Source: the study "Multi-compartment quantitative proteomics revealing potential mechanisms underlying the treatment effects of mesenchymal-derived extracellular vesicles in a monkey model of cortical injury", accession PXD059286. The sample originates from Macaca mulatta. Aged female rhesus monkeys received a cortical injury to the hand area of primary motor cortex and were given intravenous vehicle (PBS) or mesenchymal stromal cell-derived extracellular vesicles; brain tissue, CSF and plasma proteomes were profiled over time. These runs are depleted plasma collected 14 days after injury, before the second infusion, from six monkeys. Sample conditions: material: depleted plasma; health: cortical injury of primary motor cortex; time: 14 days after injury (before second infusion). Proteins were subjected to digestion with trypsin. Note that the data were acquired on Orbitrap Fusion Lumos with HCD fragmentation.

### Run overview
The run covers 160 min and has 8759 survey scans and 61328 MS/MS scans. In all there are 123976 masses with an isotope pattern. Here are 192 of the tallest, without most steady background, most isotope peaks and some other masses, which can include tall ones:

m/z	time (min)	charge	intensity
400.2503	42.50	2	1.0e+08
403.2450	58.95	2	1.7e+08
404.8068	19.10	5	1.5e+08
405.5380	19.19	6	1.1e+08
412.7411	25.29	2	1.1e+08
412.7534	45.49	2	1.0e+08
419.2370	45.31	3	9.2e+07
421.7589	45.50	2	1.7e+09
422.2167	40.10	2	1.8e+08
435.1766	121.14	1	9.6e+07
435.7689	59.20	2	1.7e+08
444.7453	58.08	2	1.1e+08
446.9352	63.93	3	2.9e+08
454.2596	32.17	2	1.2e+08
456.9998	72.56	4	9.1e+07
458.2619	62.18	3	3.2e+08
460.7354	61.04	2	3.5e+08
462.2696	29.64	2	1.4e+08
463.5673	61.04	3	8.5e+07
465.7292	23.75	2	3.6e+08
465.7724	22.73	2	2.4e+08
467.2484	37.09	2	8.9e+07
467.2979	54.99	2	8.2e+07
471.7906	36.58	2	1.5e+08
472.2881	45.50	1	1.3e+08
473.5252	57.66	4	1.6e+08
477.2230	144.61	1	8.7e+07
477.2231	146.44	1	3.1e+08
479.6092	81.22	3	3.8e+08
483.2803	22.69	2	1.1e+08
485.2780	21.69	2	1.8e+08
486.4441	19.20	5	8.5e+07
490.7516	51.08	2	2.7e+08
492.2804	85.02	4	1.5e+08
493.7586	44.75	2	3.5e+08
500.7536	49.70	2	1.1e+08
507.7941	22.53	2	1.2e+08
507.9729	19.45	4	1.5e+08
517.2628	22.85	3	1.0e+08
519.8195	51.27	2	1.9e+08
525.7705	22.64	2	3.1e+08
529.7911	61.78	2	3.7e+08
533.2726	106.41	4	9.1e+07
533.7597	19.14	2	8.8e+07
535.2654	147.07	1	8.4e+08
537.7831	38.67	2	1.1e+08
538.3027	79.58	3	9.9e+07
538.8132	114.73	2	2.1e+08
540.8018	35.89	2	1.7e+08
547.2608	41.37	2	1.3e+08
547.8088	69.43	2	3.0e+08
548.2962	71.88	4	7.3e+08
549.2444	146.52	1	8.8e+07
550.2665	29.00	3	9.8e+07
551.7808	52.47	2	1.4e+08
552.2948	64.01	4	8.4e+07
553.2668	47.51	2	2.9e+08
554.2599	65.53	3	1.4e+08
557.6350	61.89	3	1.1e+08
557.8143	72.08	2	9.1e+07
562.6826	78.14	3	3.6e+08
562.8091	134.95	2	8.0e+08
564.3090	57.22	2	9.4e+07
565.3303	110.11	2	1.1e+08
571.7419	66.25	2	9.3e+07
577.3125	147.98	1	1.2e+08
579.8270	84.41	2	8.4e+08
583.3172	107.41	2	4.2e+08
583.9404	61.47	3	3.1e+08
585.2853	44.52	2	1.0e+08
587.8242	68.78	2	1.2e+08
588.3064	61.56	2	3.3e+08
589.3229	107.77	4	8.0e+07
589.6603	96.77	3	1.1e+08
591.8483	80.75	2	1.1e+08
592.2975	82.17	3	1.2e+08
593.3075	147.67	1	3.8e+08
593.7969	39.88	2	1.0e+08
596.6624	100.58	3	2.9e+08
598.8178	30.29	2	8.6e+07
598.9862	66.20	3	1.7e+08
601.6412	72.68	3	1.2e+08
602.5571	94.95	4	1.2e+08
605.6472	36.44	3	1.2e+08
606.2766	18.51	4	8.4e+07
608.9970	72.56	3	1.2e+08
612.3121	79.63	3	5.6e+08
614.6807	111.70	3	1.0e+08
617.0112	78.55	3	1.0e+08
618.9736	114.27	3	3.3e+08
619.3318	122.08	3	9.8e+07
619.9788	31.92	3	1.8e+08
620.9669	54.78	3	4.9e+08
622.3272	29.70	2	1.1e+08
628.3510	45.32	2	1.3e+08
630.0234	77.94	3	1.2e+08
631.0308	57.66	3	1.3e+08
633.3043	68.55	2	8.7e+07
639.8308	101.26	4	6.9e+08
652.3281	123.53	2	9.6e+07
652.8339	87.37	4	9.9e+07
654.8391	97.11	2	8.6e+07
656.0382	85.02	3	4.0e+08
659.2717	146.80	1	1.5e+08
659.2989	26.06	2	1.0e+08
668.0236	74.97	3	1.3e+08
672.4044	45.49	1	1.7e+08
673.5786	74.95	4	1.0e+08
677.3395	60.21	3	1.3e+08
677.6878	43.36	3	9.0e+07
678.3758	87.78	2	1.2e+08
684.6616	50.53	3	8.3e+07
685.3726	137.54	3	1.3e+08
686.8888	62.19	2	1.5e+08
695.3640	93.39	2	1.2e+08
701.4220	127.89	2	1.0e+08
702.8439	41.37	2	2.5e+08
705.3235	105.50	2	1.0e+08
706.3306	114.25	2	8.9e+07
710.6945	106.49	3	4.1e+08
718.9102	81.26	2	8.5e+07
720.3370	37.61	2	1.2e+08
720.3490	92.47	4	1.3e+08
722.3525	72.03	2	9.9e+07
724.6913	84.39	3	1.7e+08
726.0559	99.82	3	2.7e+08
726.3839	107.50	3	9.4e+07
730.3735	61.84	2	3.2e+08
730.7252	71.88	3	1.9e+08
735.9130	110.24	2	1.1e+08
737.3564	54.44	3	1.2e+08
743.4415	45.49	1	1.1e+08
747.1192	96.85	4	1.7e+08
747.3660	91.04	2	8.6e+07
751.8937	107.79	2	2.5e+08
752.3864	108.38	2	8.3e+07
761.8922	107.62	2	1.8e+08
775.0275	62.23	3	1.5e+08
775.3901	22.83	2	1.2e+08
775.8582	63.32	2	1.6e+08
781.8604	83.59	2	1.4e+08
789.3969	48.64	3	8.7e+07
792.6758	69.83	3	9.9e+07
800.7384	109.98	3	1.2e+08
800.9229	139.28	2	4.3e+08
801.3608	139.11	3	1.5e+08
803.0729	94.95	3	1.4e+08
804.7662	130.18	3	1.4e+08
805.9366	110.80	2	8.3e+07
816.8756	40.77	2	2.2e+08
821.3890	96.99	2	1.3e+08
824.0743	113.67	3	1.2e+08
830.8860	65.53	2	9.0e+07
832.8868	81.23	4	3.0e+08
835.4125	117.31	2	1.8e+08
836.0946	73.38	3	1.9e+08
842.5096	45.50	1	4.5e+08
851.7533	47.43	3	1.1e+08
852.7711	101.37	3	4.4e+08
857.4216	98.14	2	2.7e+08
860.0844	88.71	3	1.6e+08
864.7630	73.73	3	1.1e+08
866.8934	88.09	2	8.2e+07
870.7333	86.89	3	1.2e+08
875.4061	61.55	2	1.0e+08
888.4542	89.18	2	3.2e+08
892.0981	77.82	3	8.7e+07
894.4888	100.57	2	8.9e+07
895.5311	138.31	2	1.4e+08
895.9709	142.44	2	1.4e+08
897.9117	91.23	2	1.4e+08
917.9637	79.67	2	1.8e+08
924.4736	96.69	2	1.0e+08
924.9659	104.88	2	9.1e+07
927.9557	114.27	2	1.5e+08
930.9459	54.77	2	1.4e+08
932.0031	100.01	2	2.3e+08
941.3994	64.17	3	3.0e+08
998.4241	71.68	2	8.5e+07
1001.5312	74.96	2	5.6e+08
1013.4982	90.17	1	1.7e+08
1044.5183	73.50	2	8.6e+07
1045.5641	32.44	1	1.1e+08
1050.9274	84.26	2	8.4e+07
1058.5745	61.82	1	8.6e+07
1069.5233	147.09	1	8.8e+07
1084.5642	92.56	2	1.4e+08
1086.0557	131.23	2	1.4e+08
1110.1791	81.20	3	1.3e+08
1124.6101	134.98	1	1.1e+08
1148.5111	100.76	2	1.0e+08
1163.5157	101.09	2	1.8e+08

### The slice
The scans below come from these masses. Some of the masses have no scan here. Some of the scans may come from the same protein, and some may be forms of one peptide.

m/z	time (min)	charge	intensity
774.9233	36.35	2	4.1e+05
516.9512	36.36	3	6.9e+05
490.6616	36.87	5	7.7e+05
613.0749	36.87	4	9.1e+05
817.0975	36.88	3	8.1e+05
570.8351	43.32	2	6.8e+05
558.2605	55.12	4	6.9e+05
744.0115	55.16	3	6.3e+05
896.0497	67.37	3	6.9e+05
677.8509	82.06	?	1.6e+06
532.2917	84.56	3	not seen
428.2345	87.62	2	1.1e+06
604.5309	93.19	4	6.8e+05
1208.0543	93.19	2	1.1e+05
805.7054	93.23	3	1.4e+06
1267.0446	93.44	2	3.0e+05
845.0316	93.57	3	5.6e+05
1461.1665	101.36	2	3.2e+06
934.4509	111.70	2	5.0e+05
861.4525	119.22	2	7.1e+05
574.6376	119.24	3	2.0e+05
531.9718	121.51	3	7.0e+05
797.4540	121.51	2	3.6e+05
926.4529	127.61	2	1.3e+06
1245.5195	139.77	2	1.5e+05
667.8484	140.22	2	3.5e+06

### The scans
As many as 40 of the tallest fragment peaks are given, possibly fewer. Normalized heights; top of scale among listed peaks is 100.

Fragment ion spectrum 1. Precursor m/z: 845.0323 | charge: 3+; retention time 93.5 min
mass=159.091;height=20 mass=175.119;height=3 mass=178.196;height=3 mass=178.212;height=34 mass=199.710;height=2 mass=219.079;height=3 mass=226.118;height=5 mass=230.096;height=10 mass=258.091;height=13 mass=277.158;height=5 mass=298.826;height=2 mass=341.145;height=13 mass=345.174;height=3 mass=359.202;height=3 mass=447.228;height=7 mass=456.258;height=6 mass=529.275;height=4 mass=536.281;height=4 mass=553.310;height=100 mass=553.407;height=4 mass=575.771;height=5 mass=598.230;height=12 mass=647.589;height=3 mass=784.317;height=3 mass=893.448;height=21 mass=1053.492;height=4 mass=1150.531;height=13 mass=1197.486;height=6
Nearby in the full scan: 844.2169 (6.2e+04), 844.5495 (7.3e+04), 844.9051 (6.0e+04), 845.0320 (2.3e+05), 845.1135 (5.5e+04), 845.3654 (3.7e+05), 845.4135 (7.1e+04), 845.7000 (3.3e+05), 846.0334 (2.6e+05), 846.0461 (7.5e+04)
Hits:
#1 MSTGMDSLASTDWPC(+57.02)PQDPPPSR (prob. 90%)
From: Complement C3 (LOC714514, A0A1D5QCC0)
What each peak is: 175.119 is y1 | 359.202 is y3 | 456.258 is y4 | 553.310 is y5 | 277.158 is y5^2 | 893.448 is y8 | 447.228 is y8^2 | 1053.492 is y9 | 1150.531 is y10 | 575.771 is y10^2 | 219.079 is b2 | 1197.486 is b12 | 536.281 is y5-NH3 | 226.118 is internal PQ | 230.096 is internal PC(+57.02)-CO | 258.091 is internal PC(+57.02) | 341.145 is internal PQD | 598.230 is internal PC(+57.02)PQD | 159.091 is W immonium

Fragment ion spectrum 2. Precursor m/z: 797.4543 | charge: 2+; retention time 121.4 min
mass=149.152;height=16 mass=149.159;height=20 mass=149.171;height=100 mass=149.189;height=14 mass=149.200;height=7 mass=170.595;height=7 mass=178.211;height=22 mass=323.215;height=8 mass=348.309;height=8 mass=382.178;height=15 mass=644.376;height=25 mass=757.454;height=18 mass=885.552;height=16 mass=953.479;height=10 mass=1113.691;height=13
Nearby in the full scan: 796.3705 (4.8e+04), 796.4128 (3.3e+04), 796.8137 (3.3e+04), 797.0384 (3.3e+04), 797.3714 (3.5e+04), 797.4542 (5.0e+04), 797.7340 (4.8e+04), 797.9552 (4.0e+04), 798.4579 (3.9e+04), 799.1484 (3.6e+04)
Hits:
#1 SFFVDLKLPSSVVR (prob. 90%)
From: Complement C3 (LOC714514, A0A1D5QCC0)
What each peak is: 644.376 is y6 | 757.454 is y7 | 885.552 is y8 | 382.178 is b3

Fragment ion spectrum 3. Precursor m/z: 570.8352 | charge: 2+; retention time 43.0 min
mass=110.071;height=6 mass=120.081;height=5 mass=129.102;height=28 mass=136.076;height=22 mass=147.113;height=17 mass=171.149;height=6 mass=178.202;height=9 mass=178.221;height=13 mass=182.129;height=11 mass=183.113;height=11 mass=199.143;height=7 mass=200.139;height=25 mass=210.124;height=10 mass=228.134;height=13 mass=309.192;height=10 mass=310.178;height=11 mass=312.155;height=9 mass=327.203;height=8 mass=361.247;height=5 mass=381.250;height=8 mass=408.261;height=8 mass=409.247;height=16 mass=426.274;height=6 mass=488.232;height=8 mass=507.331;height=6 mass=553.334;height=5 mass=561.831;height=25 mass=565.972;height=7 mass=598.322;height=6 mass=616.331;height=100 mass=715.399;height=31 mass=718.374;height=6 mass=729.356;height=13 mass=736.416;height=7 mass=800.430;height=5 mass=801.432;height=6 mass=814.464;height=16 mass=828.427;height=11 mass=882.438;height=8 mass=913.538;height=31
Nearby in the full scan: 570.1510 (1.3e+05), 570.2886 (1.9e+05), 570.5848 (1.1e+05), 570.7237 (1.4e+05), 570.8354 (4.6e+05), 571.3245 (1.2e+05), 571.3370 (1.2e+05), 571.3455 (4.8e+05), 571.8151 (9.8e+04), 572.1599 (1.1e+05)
Hits:
#1 QVVVVPPTSSK (prob. 99%)
From: Complement C3 (LOC714514, A0A1D5QCC0)
What each peak is: 147.113 is y1 | 616.331 is y6 | 715.399 is y7 | 814.464 is y8 | 913.538 is y9 | 228.134 is b2 | 327.203 is b3 | 426.274 is b4 | 129.102 is y1-H2O | 598.322 is y6-H2O | 210.124 is b2-H2O | 309.192 is b3-H2O | 310.178 is b3-NH3 | 408.261 is b4-H2O | 409.247 is b4-NH3 | 507.331 is b5-H2O | 200.139 is a2 | 561.831 is p-H2O^2 | 171.149 is internal VV-CO | 199.143 is internal VV

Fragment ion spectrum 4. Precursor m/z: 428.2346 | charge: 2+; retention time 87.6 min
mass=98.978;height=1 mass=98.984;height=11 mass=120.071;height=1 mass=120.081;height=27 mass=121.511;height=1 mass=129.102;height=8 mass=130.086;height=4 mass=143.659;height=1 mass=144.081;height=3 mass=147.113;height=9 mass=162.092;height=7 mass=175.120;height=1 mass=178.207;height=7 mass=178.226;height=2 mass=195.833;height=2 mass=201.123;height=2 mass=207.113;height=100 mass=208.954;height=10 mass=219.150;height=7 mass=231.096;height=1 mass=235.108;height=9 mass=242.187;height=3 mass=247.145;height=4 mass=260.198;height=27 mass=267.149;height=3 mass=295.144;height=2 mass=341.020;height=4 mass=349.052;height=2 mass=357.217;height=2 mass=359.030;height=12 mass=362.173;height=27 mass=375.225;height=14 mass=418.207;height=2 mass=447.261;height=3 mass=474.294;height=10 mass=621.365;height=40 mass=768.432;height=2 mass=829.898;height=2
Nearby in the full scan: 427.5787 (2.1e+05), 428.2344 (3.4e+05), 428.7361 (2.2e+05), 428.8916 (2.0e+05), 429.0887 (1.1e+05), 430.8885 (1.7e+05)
Hits:
#1 SFFVDLK (prob. 99%)
From: Complement C3 (LOC714514, A0A1D5QCC0)
What each peak is: 147.113 is y1 | 260.198 is y2 | 375.225 is y3 | 474.294 is y4 | 621.365 is y5 | 768.432 is y6 | 235.108 is b2 | 129.102 is y1-H2O | 130.086 is y1-NH3 | 242.187 is y2-H2O | 357.217 is y3-H2O | 207.113 is a2 | 219.150 is internal FV-CO | 247.145 is internal FV | 267.149 is internal FF-CO | 295.144 is internal FF | 362.173 is internal FVD | 120.081 is F immonium

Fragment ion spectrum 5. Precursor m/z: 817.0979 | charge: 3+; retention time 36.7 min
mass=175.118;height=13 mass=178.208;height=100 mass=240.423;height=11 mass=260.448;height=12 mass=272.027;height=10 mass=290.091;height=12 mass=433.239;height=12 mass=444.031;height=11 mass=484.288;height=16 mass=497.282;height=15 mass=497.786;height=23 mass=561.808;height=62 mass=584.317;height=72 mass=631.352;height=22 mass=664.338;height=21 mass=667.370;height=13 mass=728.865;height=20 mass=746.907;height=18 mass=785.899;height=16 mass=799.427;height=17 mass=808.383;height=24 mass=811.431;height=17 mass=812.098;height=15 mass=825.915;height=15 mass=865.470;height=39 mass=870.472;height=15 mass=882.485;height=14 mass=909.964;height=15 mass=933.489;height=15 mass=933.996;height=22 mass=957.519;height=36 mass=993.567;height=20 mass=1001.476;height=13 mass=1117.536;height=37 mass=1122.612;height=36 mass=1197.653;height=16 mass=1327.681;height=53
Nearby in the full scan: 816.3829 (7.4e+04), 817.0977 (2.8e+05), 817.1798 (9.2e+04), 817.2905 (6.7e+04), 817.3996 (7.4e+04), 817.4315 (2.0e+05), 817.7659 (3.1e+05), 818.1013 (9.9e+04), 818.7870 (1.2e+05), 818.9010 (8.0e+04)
Hits:
#1 VRVEFPHKEPLC(+57.02)SASKPGAPSR (prob. 99%)
From: Complement C3 (LOC714514, A0A1D5QCC0)
What each peak is: 175.118 is y1 | 584.317 is y6 | 799.427 is y8 | 870.472 is y9 | 957.519 is y10 | 1117.536 is y11 | 1327.681 is y13 | 664.338 is y13^2 | 728.865 is y14^2 | 909.964 is y17^2 | 484.288 is b4 | 631.352 is b5 | 865.470 is b7 | 433.239 is b7^2 | 993.567 is b8 | 497.282 is b8^2 | 1122.612 is b9 | 561.808 is b9^2 | 825.915 is b14^2 | 933.489 is b16^2 | 811.431 is p-NH3^3 | 933.996 is b16^2 isotope

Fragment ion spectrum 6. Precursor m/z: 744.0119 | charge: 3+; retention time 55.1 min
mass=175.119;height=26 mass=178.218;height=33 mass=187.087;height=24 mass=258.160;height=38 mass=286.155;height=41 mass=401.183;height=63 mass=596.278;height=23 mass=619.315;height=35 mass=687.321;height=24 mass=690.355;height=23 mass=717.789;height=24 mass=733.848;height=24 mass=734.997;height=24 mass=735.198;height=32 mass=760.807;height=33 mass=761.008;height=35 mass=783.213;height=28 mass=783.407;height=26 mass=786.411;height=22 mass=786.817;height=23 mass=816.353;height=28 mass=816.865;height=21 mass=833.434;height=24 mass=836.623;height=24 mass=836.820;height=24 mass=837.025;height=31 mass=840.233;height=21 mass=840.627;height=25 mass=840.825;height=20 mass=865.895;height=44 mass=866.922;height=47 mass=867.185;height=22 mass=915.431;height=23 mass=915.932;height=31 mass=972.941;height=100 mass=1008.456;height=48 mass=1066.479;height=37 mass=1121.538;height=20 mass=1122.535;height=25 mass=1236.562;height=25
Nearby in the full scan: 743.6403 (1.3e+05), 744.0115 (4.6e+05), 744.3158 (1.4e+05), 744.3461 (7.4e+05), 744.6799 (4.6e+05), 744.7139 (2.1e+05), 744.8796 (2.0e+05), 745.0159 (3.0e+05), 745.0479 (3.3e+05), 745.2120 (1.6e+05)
Hits:
#1 VWDVVEEHDIGC(+57.02)TAGSGKDR (prob. 99%)
From: Complement C3 (LOC714514, A0A1D5QCC0)
What each peak is: 175.119 is y1 | 619.315 is y6 | 690.355 is y7 | 1008.456 is y10 | 1121.538 is y11 | 1236.562 is y12 | 687.321 is y13^2 | 816.353 is y15^2 | 865.895 is y16^2 | 915.431 is y17^2 | 972.941 is y18^2 | 286.155 is b2 | 401.183 is b3 | 258.160 is a2 | 915.932 is y17^2 isotope | 1122.535 is y11 isotope

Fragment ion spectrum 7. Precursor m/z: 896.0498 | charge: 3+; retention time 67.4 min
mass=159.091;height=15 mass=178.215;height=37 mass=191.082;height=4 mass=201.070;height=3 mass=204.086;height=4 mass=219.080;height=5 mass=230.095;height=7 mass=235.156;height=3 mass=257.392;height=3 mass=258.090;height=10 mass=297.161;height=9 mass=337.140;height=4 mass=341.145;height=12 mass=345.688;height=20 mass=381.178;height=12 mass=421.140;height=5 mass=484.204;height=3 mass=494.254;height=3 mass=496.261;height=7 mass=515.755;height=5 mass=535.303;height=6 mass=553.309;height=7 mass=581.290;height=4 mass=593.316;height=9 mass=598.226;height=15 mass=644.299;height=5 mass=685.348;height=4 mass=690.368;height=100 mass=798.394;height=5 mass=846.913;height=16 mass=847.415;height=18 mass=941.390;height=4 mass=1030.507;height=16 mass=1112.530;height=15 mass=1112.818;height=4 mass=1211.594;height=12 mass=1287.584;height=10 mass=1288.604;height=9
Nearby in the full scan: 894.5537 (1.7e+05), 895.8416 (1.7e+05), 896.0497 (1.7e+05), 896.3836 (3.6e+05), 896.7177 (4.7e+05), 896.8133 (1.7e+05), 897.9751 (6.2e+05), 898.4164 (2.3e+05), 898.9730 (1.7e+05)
Hits:
#1 MSTGM(+15.99)DSLASTDWPC(+57.02)PQDPPPSRH (prob. 65%)
#2 MSTGMDSLASTDW(+15.99)PC(+57.02)PQDPPPSRH (prob. 20%)
The fragments leave the site open.
From: Complement C3 (LOC714514, A0A1D5QCC0)
What each peak is (top candidate): 496.261 is y4 | 593.316 is y5 | 297.161 is y5^2 | 690.368 is y6 | 345.688 is y6^2 | 1030.507 is y9 | 515.755 is y9^2 | 1287.584 is y11 | 644.299 is y11^2 | 219.080 is b2 | 201.070 is b2-H2O | 191.082 is a2 | 230.095 is internal PC(+57.02)-CO | 258.090 is internal PC(+57.02) | 341.145 is internal PQD | 421.140 is internal TGM(+15.99)D | 598.226 is internal PC(+57.02)PQD | 159.091 is W immonium

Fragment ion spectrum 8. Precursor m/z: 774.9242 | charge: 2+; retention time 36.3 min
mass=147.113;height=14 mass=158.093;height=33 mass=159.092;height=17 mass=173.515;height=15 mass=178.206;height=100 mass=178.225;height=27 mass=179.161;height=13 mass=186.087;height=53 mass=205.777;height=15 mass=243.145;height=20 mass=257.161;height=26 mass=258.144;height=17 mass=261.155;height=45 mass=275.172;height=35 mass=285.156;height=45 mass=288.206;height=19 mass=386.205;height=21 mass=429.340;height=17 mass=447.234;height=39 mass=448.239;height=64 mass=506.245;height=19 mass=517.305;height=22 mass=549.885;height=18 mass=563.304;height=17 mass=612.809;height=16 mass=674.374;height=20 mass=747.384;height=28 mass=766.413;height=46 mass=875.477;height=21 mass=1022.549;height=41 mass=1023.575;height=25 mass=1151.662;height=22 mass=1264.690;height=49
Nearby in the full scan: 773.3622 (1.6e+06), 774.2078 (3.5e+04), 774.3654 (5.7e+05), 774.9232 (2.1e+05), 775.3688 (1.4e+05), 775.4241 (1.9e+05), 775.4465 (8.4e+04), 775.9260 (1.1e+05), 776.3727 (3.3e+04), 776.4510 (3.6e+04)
Hits:
#1 NAVNKFKTELEQK (prob. 99%)
From: Complement C3 (LOC714514, A0A1D5QCC0)
What each peak is: 147.113 is y1 | 275.172 is y2 | 517.305 is y4 | 747.384 is y6 | 875.477 is y7 | 1022.549 is y8 | 1264.690 is y10 | 186.087 is b2 | 285.156 is b3 | 258.144 is y2-NH3 | 386.205 is y3-H2O | 158.093 is a2 | 257.161 is a3 | 766.413 is p-NH3^2 | 243.145 is internal NK

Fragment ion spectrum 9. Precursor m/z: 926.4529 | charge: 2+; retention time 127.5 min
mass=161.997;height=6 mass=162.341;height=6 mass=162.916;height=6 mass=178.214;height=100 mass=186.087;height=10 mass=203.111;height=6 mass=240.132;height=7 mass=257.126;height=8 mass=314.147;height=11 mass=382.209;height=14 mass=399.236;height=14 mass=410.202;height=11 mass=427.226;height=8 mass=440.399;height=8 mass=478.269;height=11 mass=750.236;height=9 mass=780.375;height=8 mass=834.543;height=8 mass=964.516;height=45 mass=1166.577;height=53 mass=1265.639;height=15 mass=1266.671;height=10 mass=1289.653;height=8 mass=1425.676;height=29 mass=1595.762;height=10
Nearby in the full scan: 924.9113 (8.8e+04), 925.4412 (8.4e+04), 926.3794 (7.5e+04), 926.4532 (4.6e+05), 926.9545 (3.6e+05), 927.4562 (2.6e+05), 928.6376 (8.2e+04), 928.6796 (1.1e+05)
Hits:
#1 AGQGLC(+57.02)VSDPFELTVMK (prob. 90%)
From: Complement C3 (LOC714514, A0A1D5QCC0)
What each peak is: 478.269 is y4 | 964.516 is y8 | 1166.577 is y10 | 1265.639 is y11 | 1425.676 is y12 | 1595.762 is y14 | 257.126 is b3 | 314.147 is b4 | 427.226 is b5 | 410.202 is b5-NH3 | 399.236 is a5 | 186.087 is internal GQ

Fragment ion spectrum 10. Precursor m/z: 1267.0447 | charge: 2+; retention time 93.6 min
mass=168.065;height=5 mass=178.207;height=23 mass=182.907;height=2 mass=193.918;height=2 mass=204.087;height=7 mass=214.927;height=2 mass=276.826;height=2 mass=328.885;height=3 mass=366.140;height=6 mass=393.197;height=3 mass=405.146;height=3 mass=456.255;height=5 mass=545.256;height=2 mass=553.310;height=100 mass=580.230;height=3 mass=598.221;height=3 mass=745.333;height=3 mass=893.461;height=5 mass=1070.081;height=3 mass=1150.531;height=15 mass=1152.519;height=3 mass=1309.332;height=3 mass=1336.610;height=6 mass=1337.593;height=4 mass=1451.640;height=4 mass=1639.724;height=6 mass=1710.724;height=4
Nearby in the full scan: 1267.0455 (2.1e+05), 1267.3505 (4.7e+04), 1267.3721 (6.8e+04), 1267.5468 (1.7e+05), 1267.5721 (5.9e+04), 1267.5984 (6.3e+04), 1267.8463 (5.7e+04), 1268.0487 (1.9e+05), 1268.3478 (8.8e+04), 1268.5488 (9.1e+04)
Same neutral mass as scan 1, in a different charge state and at about the same time. Recurring here: that scan's y4, y5, y8 and y10.
Hits:
#1 MSTGMDSLASTDWPC(+57.02)PQDPPPSR (prob. 90%)
From: Complement C3 (LOC714514, A0A1D5QCC0)
What each peak is: 456.255 is y4 | 553.310 is y5 | 893.461 is y8 | 1150.531 is y10 | 1336.610 is y11 | 1451.640 is y12 | 1639.724 is y14 | 405.146 is internal TGMD

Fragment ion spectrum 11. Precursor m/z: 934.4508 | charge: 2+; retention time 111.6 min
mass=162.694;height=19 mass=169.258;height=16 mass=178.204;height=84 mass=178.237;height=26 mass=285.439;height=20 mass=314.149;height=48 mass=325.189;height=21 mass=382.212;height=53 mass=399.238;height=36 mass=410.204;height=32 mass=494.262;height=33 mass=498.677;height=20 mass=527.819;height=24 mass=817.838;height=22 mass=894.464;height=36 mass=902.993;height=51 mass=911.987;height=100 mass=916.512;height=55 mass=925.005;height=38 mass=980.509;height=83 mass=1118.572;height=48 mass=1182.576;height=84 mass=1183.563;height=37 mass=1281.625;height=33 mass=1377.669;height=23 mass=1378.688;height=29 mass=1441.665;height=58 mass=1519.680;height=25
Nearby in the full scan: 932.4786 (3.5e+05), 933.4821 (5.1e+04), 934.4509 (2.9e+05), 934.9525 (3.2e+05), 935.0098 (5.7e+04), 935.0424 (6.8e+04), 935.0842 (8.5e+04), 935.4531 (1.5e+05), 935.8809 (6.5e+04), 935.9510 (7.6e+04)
Compared with scan 9, this peptide measures about 16.00 Da heavier. The peaks in common include that scan's b4. Moved by the same mass: scan 9's y4 to 494.262, y8 to 980.509, y10 to 1182.576, y11 to 1281.625, y12 to 1441.665.
Hits:
#1 AGQGLC(+57.02)VSDPFELTVM(+15.99)K (prob. 90%)
From: Complement C3 (LOC714514, A0A1D5QCC0)
What each peak is: 494.262 is y4 | 980.509 is y8 | 1182.576 is y10 | 1281.625 is y11 | 1441.665 is y12 | 314.149 is b4 | 916.512 is y8-CH4SO | 1118.572 is y10-CH4SO | 1377.669 is y12-CH4SO | 410.204 is b5-NH3

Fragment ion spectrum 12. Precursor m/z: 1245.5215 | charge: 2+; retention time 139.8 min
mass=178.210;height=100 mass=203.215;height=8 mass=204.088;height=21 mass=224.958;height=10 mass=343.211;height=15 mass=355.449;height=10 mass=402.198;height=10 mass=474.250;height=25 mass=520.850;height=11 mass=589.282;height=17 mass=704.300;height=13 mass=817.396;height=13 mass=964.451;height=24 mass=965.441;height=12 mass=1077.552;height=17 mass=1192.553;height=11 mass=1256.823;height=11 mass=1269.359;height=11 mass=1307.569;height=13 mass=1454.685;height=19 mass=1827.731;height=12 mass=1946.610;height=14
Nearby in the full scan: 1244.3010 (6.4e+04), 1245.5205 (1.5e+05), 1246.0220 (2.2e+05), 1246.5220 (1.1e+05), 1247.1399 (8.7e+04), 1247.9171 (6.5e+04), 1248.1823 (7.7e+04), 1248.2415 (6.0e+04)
Hits:
#1 LGTM(+15.99)DEEEDFDDLFLDDMPAR (prob. 99%)
From: Complement C3 (LOC714514, A0A1D5QCC0)
What each peak is: 343.211 is y3 | 474.250 is y4 | 589.282 is y5 | 704.300 is y6 | 817.396 is y7 | 964.451 is y8 | 1077.552 is y9 | 1192.553 is y10 | 1307.569 is y11 | 1454.685 is y12

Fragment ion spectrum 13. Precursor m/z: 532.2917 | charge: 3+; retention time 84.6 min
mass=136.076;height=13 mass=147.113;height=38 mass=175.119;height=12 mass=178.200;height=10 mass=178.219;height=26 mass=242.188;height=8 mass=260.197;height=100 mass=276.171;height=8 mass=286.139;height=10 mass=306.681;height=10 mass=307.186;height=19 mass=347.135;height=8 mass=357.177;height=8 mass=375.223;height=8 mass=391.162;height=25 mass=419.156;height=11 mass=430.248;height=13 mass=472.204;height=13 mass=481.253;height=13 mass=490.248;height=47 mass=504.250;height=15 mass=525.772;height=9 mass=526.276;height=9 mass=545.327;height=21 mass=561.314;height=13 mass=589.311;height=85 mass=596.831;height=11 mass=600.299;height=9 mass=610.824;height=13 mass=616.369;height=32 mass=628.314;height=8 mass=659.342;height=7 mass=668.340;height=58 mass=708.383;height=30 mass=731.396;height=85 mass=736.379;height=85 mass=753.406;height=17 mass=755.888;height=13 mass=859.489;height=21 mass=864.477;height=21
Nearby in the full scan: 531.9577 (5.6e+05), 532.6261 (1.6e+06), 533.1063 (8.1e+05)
Hits:
#1 DRFAVFKDAGLDLK (prob. 99%)
From: Complement C3 (LOC714514, A0A1D5QCC0)
What each peak is: 147.113 is y1 | 260.197 is y2 | 375.223 is y3 | 545.327 is y5 | 616.369 is y6 | 731.396 is y7 | 859.489 is y8 | 430.248 is y8^2 | 490.248 is b4 | 589.311 is b5 | 736.379 is b6 | 864.477 is b7 | 525.772 is b9^2 | 610.824 is b11^2 | 668.340 is b12^2 | 242.188 is y2-H2O | 481.253 is b8-H2O^2 | 659.342 is b12-H2O^2 | 561.314 is a5 | 708.383 is a6 | 276.171 is internal FK | 286.139 is internal GLD | 357.177 is internal DAGL | 526.276 is b9^2 isotope

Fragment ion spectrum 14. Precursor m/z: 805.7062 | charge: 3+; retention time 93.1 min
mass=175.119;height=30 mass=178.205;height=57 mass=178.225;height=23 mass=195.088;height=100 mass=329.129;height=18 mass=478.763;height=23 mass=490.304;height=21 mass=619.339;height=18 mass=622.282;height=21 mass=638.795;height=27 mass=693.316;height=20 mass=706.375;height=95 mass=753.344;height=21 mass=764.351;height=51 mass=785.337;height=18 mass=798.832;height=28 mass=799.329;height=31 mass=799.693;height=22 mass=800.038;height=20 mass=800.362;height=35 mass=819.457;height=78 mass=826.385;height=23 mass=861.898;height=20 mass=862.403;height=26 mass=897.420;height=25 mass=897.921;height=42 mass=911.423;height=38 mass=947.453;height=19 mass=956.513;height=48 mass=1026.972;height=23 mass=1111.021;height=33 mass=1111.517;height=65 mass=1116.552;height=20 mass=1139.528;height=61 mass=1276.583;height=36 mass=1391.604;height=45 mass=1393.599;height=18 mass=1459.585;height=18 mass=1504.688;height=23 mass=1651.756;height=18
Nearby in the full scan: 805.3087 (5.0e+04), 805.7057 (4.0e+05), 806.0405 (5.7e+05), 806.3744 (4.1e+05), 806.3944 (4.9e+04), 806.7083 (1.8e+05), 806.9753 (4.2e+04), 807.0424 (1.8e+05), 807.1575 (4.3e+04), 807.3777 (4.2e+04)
Hits:
#1 HGPAC(+57.02)VAAFLDC(+57.02)C(+57.02)HLSETLTR (prob. 99%)
From: Complement C3 (LOC714514, A0A1D5QCC0)
What each peak is: 175.119 is y1 | 490.304 is y4 | 619.339 is y5 | 706.375 is y6 | 819.457 is y7 | 956.513 is y8 | 478.763 is y8^2 | 1116.552 is y9 | 1276.583 is y10 | 638.795 is y10^2 | 1391.604 is y11 | 1504.688 is y12 | 1651.756 is y13 | 826.385 is y13^2 | 861.898 is y14^2 | 897.420 is y15^2 | 1026.972 is y17^2 | 1111.021 is y19^2 | 195.088 is b2 | 622.282 is b6 | 693.316 is b7 | 764.351 is b8 | 911.423 is b9 | 1139.528 is b11 | 1459.585 is b13 | 798.832 is b14^2 | 799.693 is p-H2O^3 | 800.038 is p-NH3^3 | 329.129 is internal PAC(+57.02) | 799.329 is b14^2 isotope | 862.403 is y14^2 isotope | 897.921 is y15^2 isotope | 1111.517 is y19^2 isotope

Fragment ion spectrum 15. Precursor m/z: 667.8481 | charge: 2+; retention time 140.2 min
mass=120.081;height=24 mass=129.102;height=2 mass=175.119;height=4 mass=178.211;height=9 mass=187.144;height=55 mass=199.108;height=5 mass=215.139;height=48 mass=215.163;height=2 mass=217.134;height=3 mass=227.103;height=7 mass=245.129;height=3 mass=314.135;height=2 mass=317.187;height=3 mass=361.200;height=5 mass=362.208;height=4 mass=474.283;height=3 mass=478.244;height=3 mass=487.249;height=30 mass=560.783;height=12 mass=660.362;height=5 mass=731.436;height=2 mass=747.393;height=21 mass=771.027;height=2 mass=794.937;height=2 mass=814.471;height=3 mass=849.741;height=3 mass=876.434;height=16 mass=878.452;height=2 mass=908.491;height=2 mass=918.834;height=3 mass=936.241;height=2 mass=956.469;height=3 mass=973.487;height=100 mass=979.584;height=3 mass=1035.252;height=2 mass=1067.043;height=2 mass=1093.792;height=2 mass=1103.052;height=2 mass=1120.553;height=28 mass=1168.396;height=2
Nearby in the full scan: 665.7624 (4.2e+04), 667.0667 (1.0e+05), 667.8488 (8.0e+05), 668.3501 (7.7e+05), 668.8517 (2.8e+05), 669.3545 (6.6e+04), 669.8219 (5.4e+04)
Hits:
#1 TLFPESWLWR (prob. 99%)
From: Complement C3 (LOC714514, A0A1D5QCC0)
What each peak is: 175.119 is y1 | 361.200 is y2 | 474.283 is y3 | 660.362 is y4 | 747.393 is y5 | 876.434 is y6 | 973.487 is y7 | 487.249 is y7^2 | 1120.553 is y8 | 560.783 is y8^2 | 215.139 is b2 | 362.208 is b3 | 478.244 is y7-H2O^2 | 187.144 is a2 | 199.108 is internal PE-CO | 217.134 is internal FP-CO | 227.103 is internal PE | 245.129 is internal FP | 314.135 is internal PES | 120.081 is F immonium

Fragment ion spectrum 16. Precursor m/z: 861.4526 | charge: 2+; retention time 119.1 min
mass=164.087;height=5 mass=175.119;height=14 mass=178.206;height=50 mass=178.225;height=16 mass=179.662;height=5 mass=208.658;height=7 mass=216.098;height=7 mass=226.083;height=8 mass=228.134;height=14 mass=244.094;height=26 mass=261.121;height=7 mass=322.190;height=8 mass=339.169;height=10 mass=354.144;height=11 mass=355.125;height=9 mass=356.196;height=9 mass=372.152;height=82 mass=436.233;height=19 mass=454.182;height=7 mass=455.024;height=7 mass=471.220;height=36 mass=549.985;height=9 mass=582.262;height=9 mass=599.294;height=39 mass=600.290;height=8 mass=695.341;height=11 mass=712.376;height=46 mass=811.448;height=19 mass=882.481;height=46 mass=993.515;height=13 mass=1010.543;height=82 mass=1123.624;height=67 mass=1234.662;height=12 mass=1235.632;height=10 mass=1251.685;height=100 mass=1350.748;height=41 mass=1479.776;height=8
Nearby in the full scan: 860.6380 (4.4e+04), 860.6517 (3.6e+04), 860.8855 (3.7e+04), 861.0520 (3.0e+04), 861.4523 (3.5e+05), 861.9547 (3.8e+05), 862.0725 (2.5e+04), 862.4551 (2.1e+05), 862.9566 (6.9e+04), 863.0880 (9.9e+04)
Hits:
#1 NEQVQIQAVLYNFR (prob. 99%)
From: Complement C3 (LOC714514, A0A1D5QCC0)
What each peak is: 175.119 is y1 | 322.190 is y2 | 436.233 is y3 | 599.294 is y4 | 811.448 is y6 | 882.481 is y7 | 1251.685 is y10 | 1350.748 is y11 | 244.094 is b2 | 372.152 is b3 | 471.220 is b4 | 712.376 is b6 | 1010.543 is b9 | 1123.624 is b10 | 1234.662 is y10-NH3 | 226.083 is b2-H2O | 354.144 is b3-H2O | 355.125 is b3-NH3 | 582.262 is b5-NH3 | 695.341 is b6-NH3 | 993.515 is b9-NH3 | 216.098 is a2 | 228.134 is internal QV | 356.196 is internal QVQ

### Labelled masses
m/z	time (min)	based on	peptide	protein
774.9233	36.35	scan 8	NAVNKFKTELEQK	Complement C3 (A0A1D5QCC0)
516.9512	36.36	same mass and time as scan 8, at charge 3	NAVNKFKTELEQK	Complement C3 (A0A1D5QCC0)
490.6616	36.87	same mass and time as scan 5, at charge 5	VRVEFPHKEPLC(+57.02)SASKPGAPSR	Complement C3 (A0A1D5QCC0)
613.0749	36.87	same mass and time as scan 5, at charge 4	VRVEFPHKEPLC(+57.02)SASKPGAPSR	Complement C3 (A0A1D5QCC0)
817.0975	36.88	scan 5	VRVEFPHKEPLC(+57.02)SASKPGAPSR	Complement C3 (A0A1D5QCC0)
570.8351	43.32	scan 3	QVVVVPPTSSK	Complement C3 (A0A1D5QCC0)
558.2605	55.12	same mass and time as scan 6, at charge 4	VWDVVEEHDIGC(+57.02)TAGSGKDR	Complement C3 (A0A1D5QCC0)
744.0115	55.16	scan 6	VWDVVEEHDIGC(+57.02)TAGSGKDR	Complement C3 (A0A1D5QCC0)
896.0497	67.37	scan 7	MSTGM(+15.99)DSLASTDWPC(+57.02)PQDPPPSRH (site uncertain)	Complement C3 (A0A1D5QCC0)
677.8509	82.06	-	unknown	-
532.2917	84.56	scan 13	DRFAVFKDAGLDLK	Complement C3 (A0A1D5QCC0)
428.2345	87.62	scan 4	SFFVDLK	Complement C3 (A0A1D5QCC0)
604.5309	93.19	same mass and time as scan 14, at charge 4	HGPAC(+57.02)VAAFLDC(+57.02)C(+57.02)HLSETLTR	Complement C3 (A0A1D5QCC0)
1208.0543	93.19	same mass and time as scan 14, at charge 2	HGPAC(+57.02)VAAFLDC(+57.02)C(+57.02)HLSETLTR	Complement C3 (A0A1D5QCC0)
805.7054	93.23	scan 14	HGPAC(+57.02)VAAFLDC(+57.02)C(+57.02)HLSETLTR	Complement C3 (A0A1D5QCC0)
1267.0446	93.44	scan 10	MSTGMDSLASTDWPC(+57.02)PQDPPPSR	Complement C3 (A0A1D5QCC0)
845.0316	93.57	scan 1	MSTGMDSLASTDWPC(+57.02)PQDPPPSR	Complement C3 (A0A1D5QCC0)
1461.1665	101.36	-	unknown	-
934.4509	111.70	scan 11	AGQGLC(+57.02)VSDPFELTVM(+15.99)K	Complement C3 (A0A1D5QCC0)
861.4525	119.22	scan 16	NEQVQIQAVLYNFR	Complement C3 (A0A1D5QCC0)
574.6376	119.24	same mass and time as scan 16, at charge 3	NEQVQIQAVLYNFR	Complement C3 (A0A1D5QCC0)
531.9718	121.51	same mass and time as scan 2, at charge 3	SFFVDLKLPSSVVR	Complement C3 (A0A1D5QCC0)
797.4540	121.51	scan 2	SFFVDLKLPSSVVR	Complement C3 (A0A1D5QCC0)
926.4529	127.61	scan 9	AGQGLC(+57.02)VSDPFELTVMK	Complement C3 (A0A1D5QCC0)
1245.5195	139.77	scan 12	LGTM(+15.99)DEEEDFDDLFLDDMPAR	Complement C3 (A0A1D5QCC0)
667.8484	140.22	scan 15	TLFPESWLWR	Complement C3 (A0A1D5QCC0)

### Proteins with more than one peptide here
- Scans 1, 2, 3, 4, 5, 6, 7, 8, 9, 10, 11, 12, 13, 14, 15 and 16: 14 peptides of Complement C3 (LOC714514, A0A1D5QCC0). These scans cover residues 706-761, 773-785, 809-829, 838-868, 904-948 and 954-986 of its 1747 residues.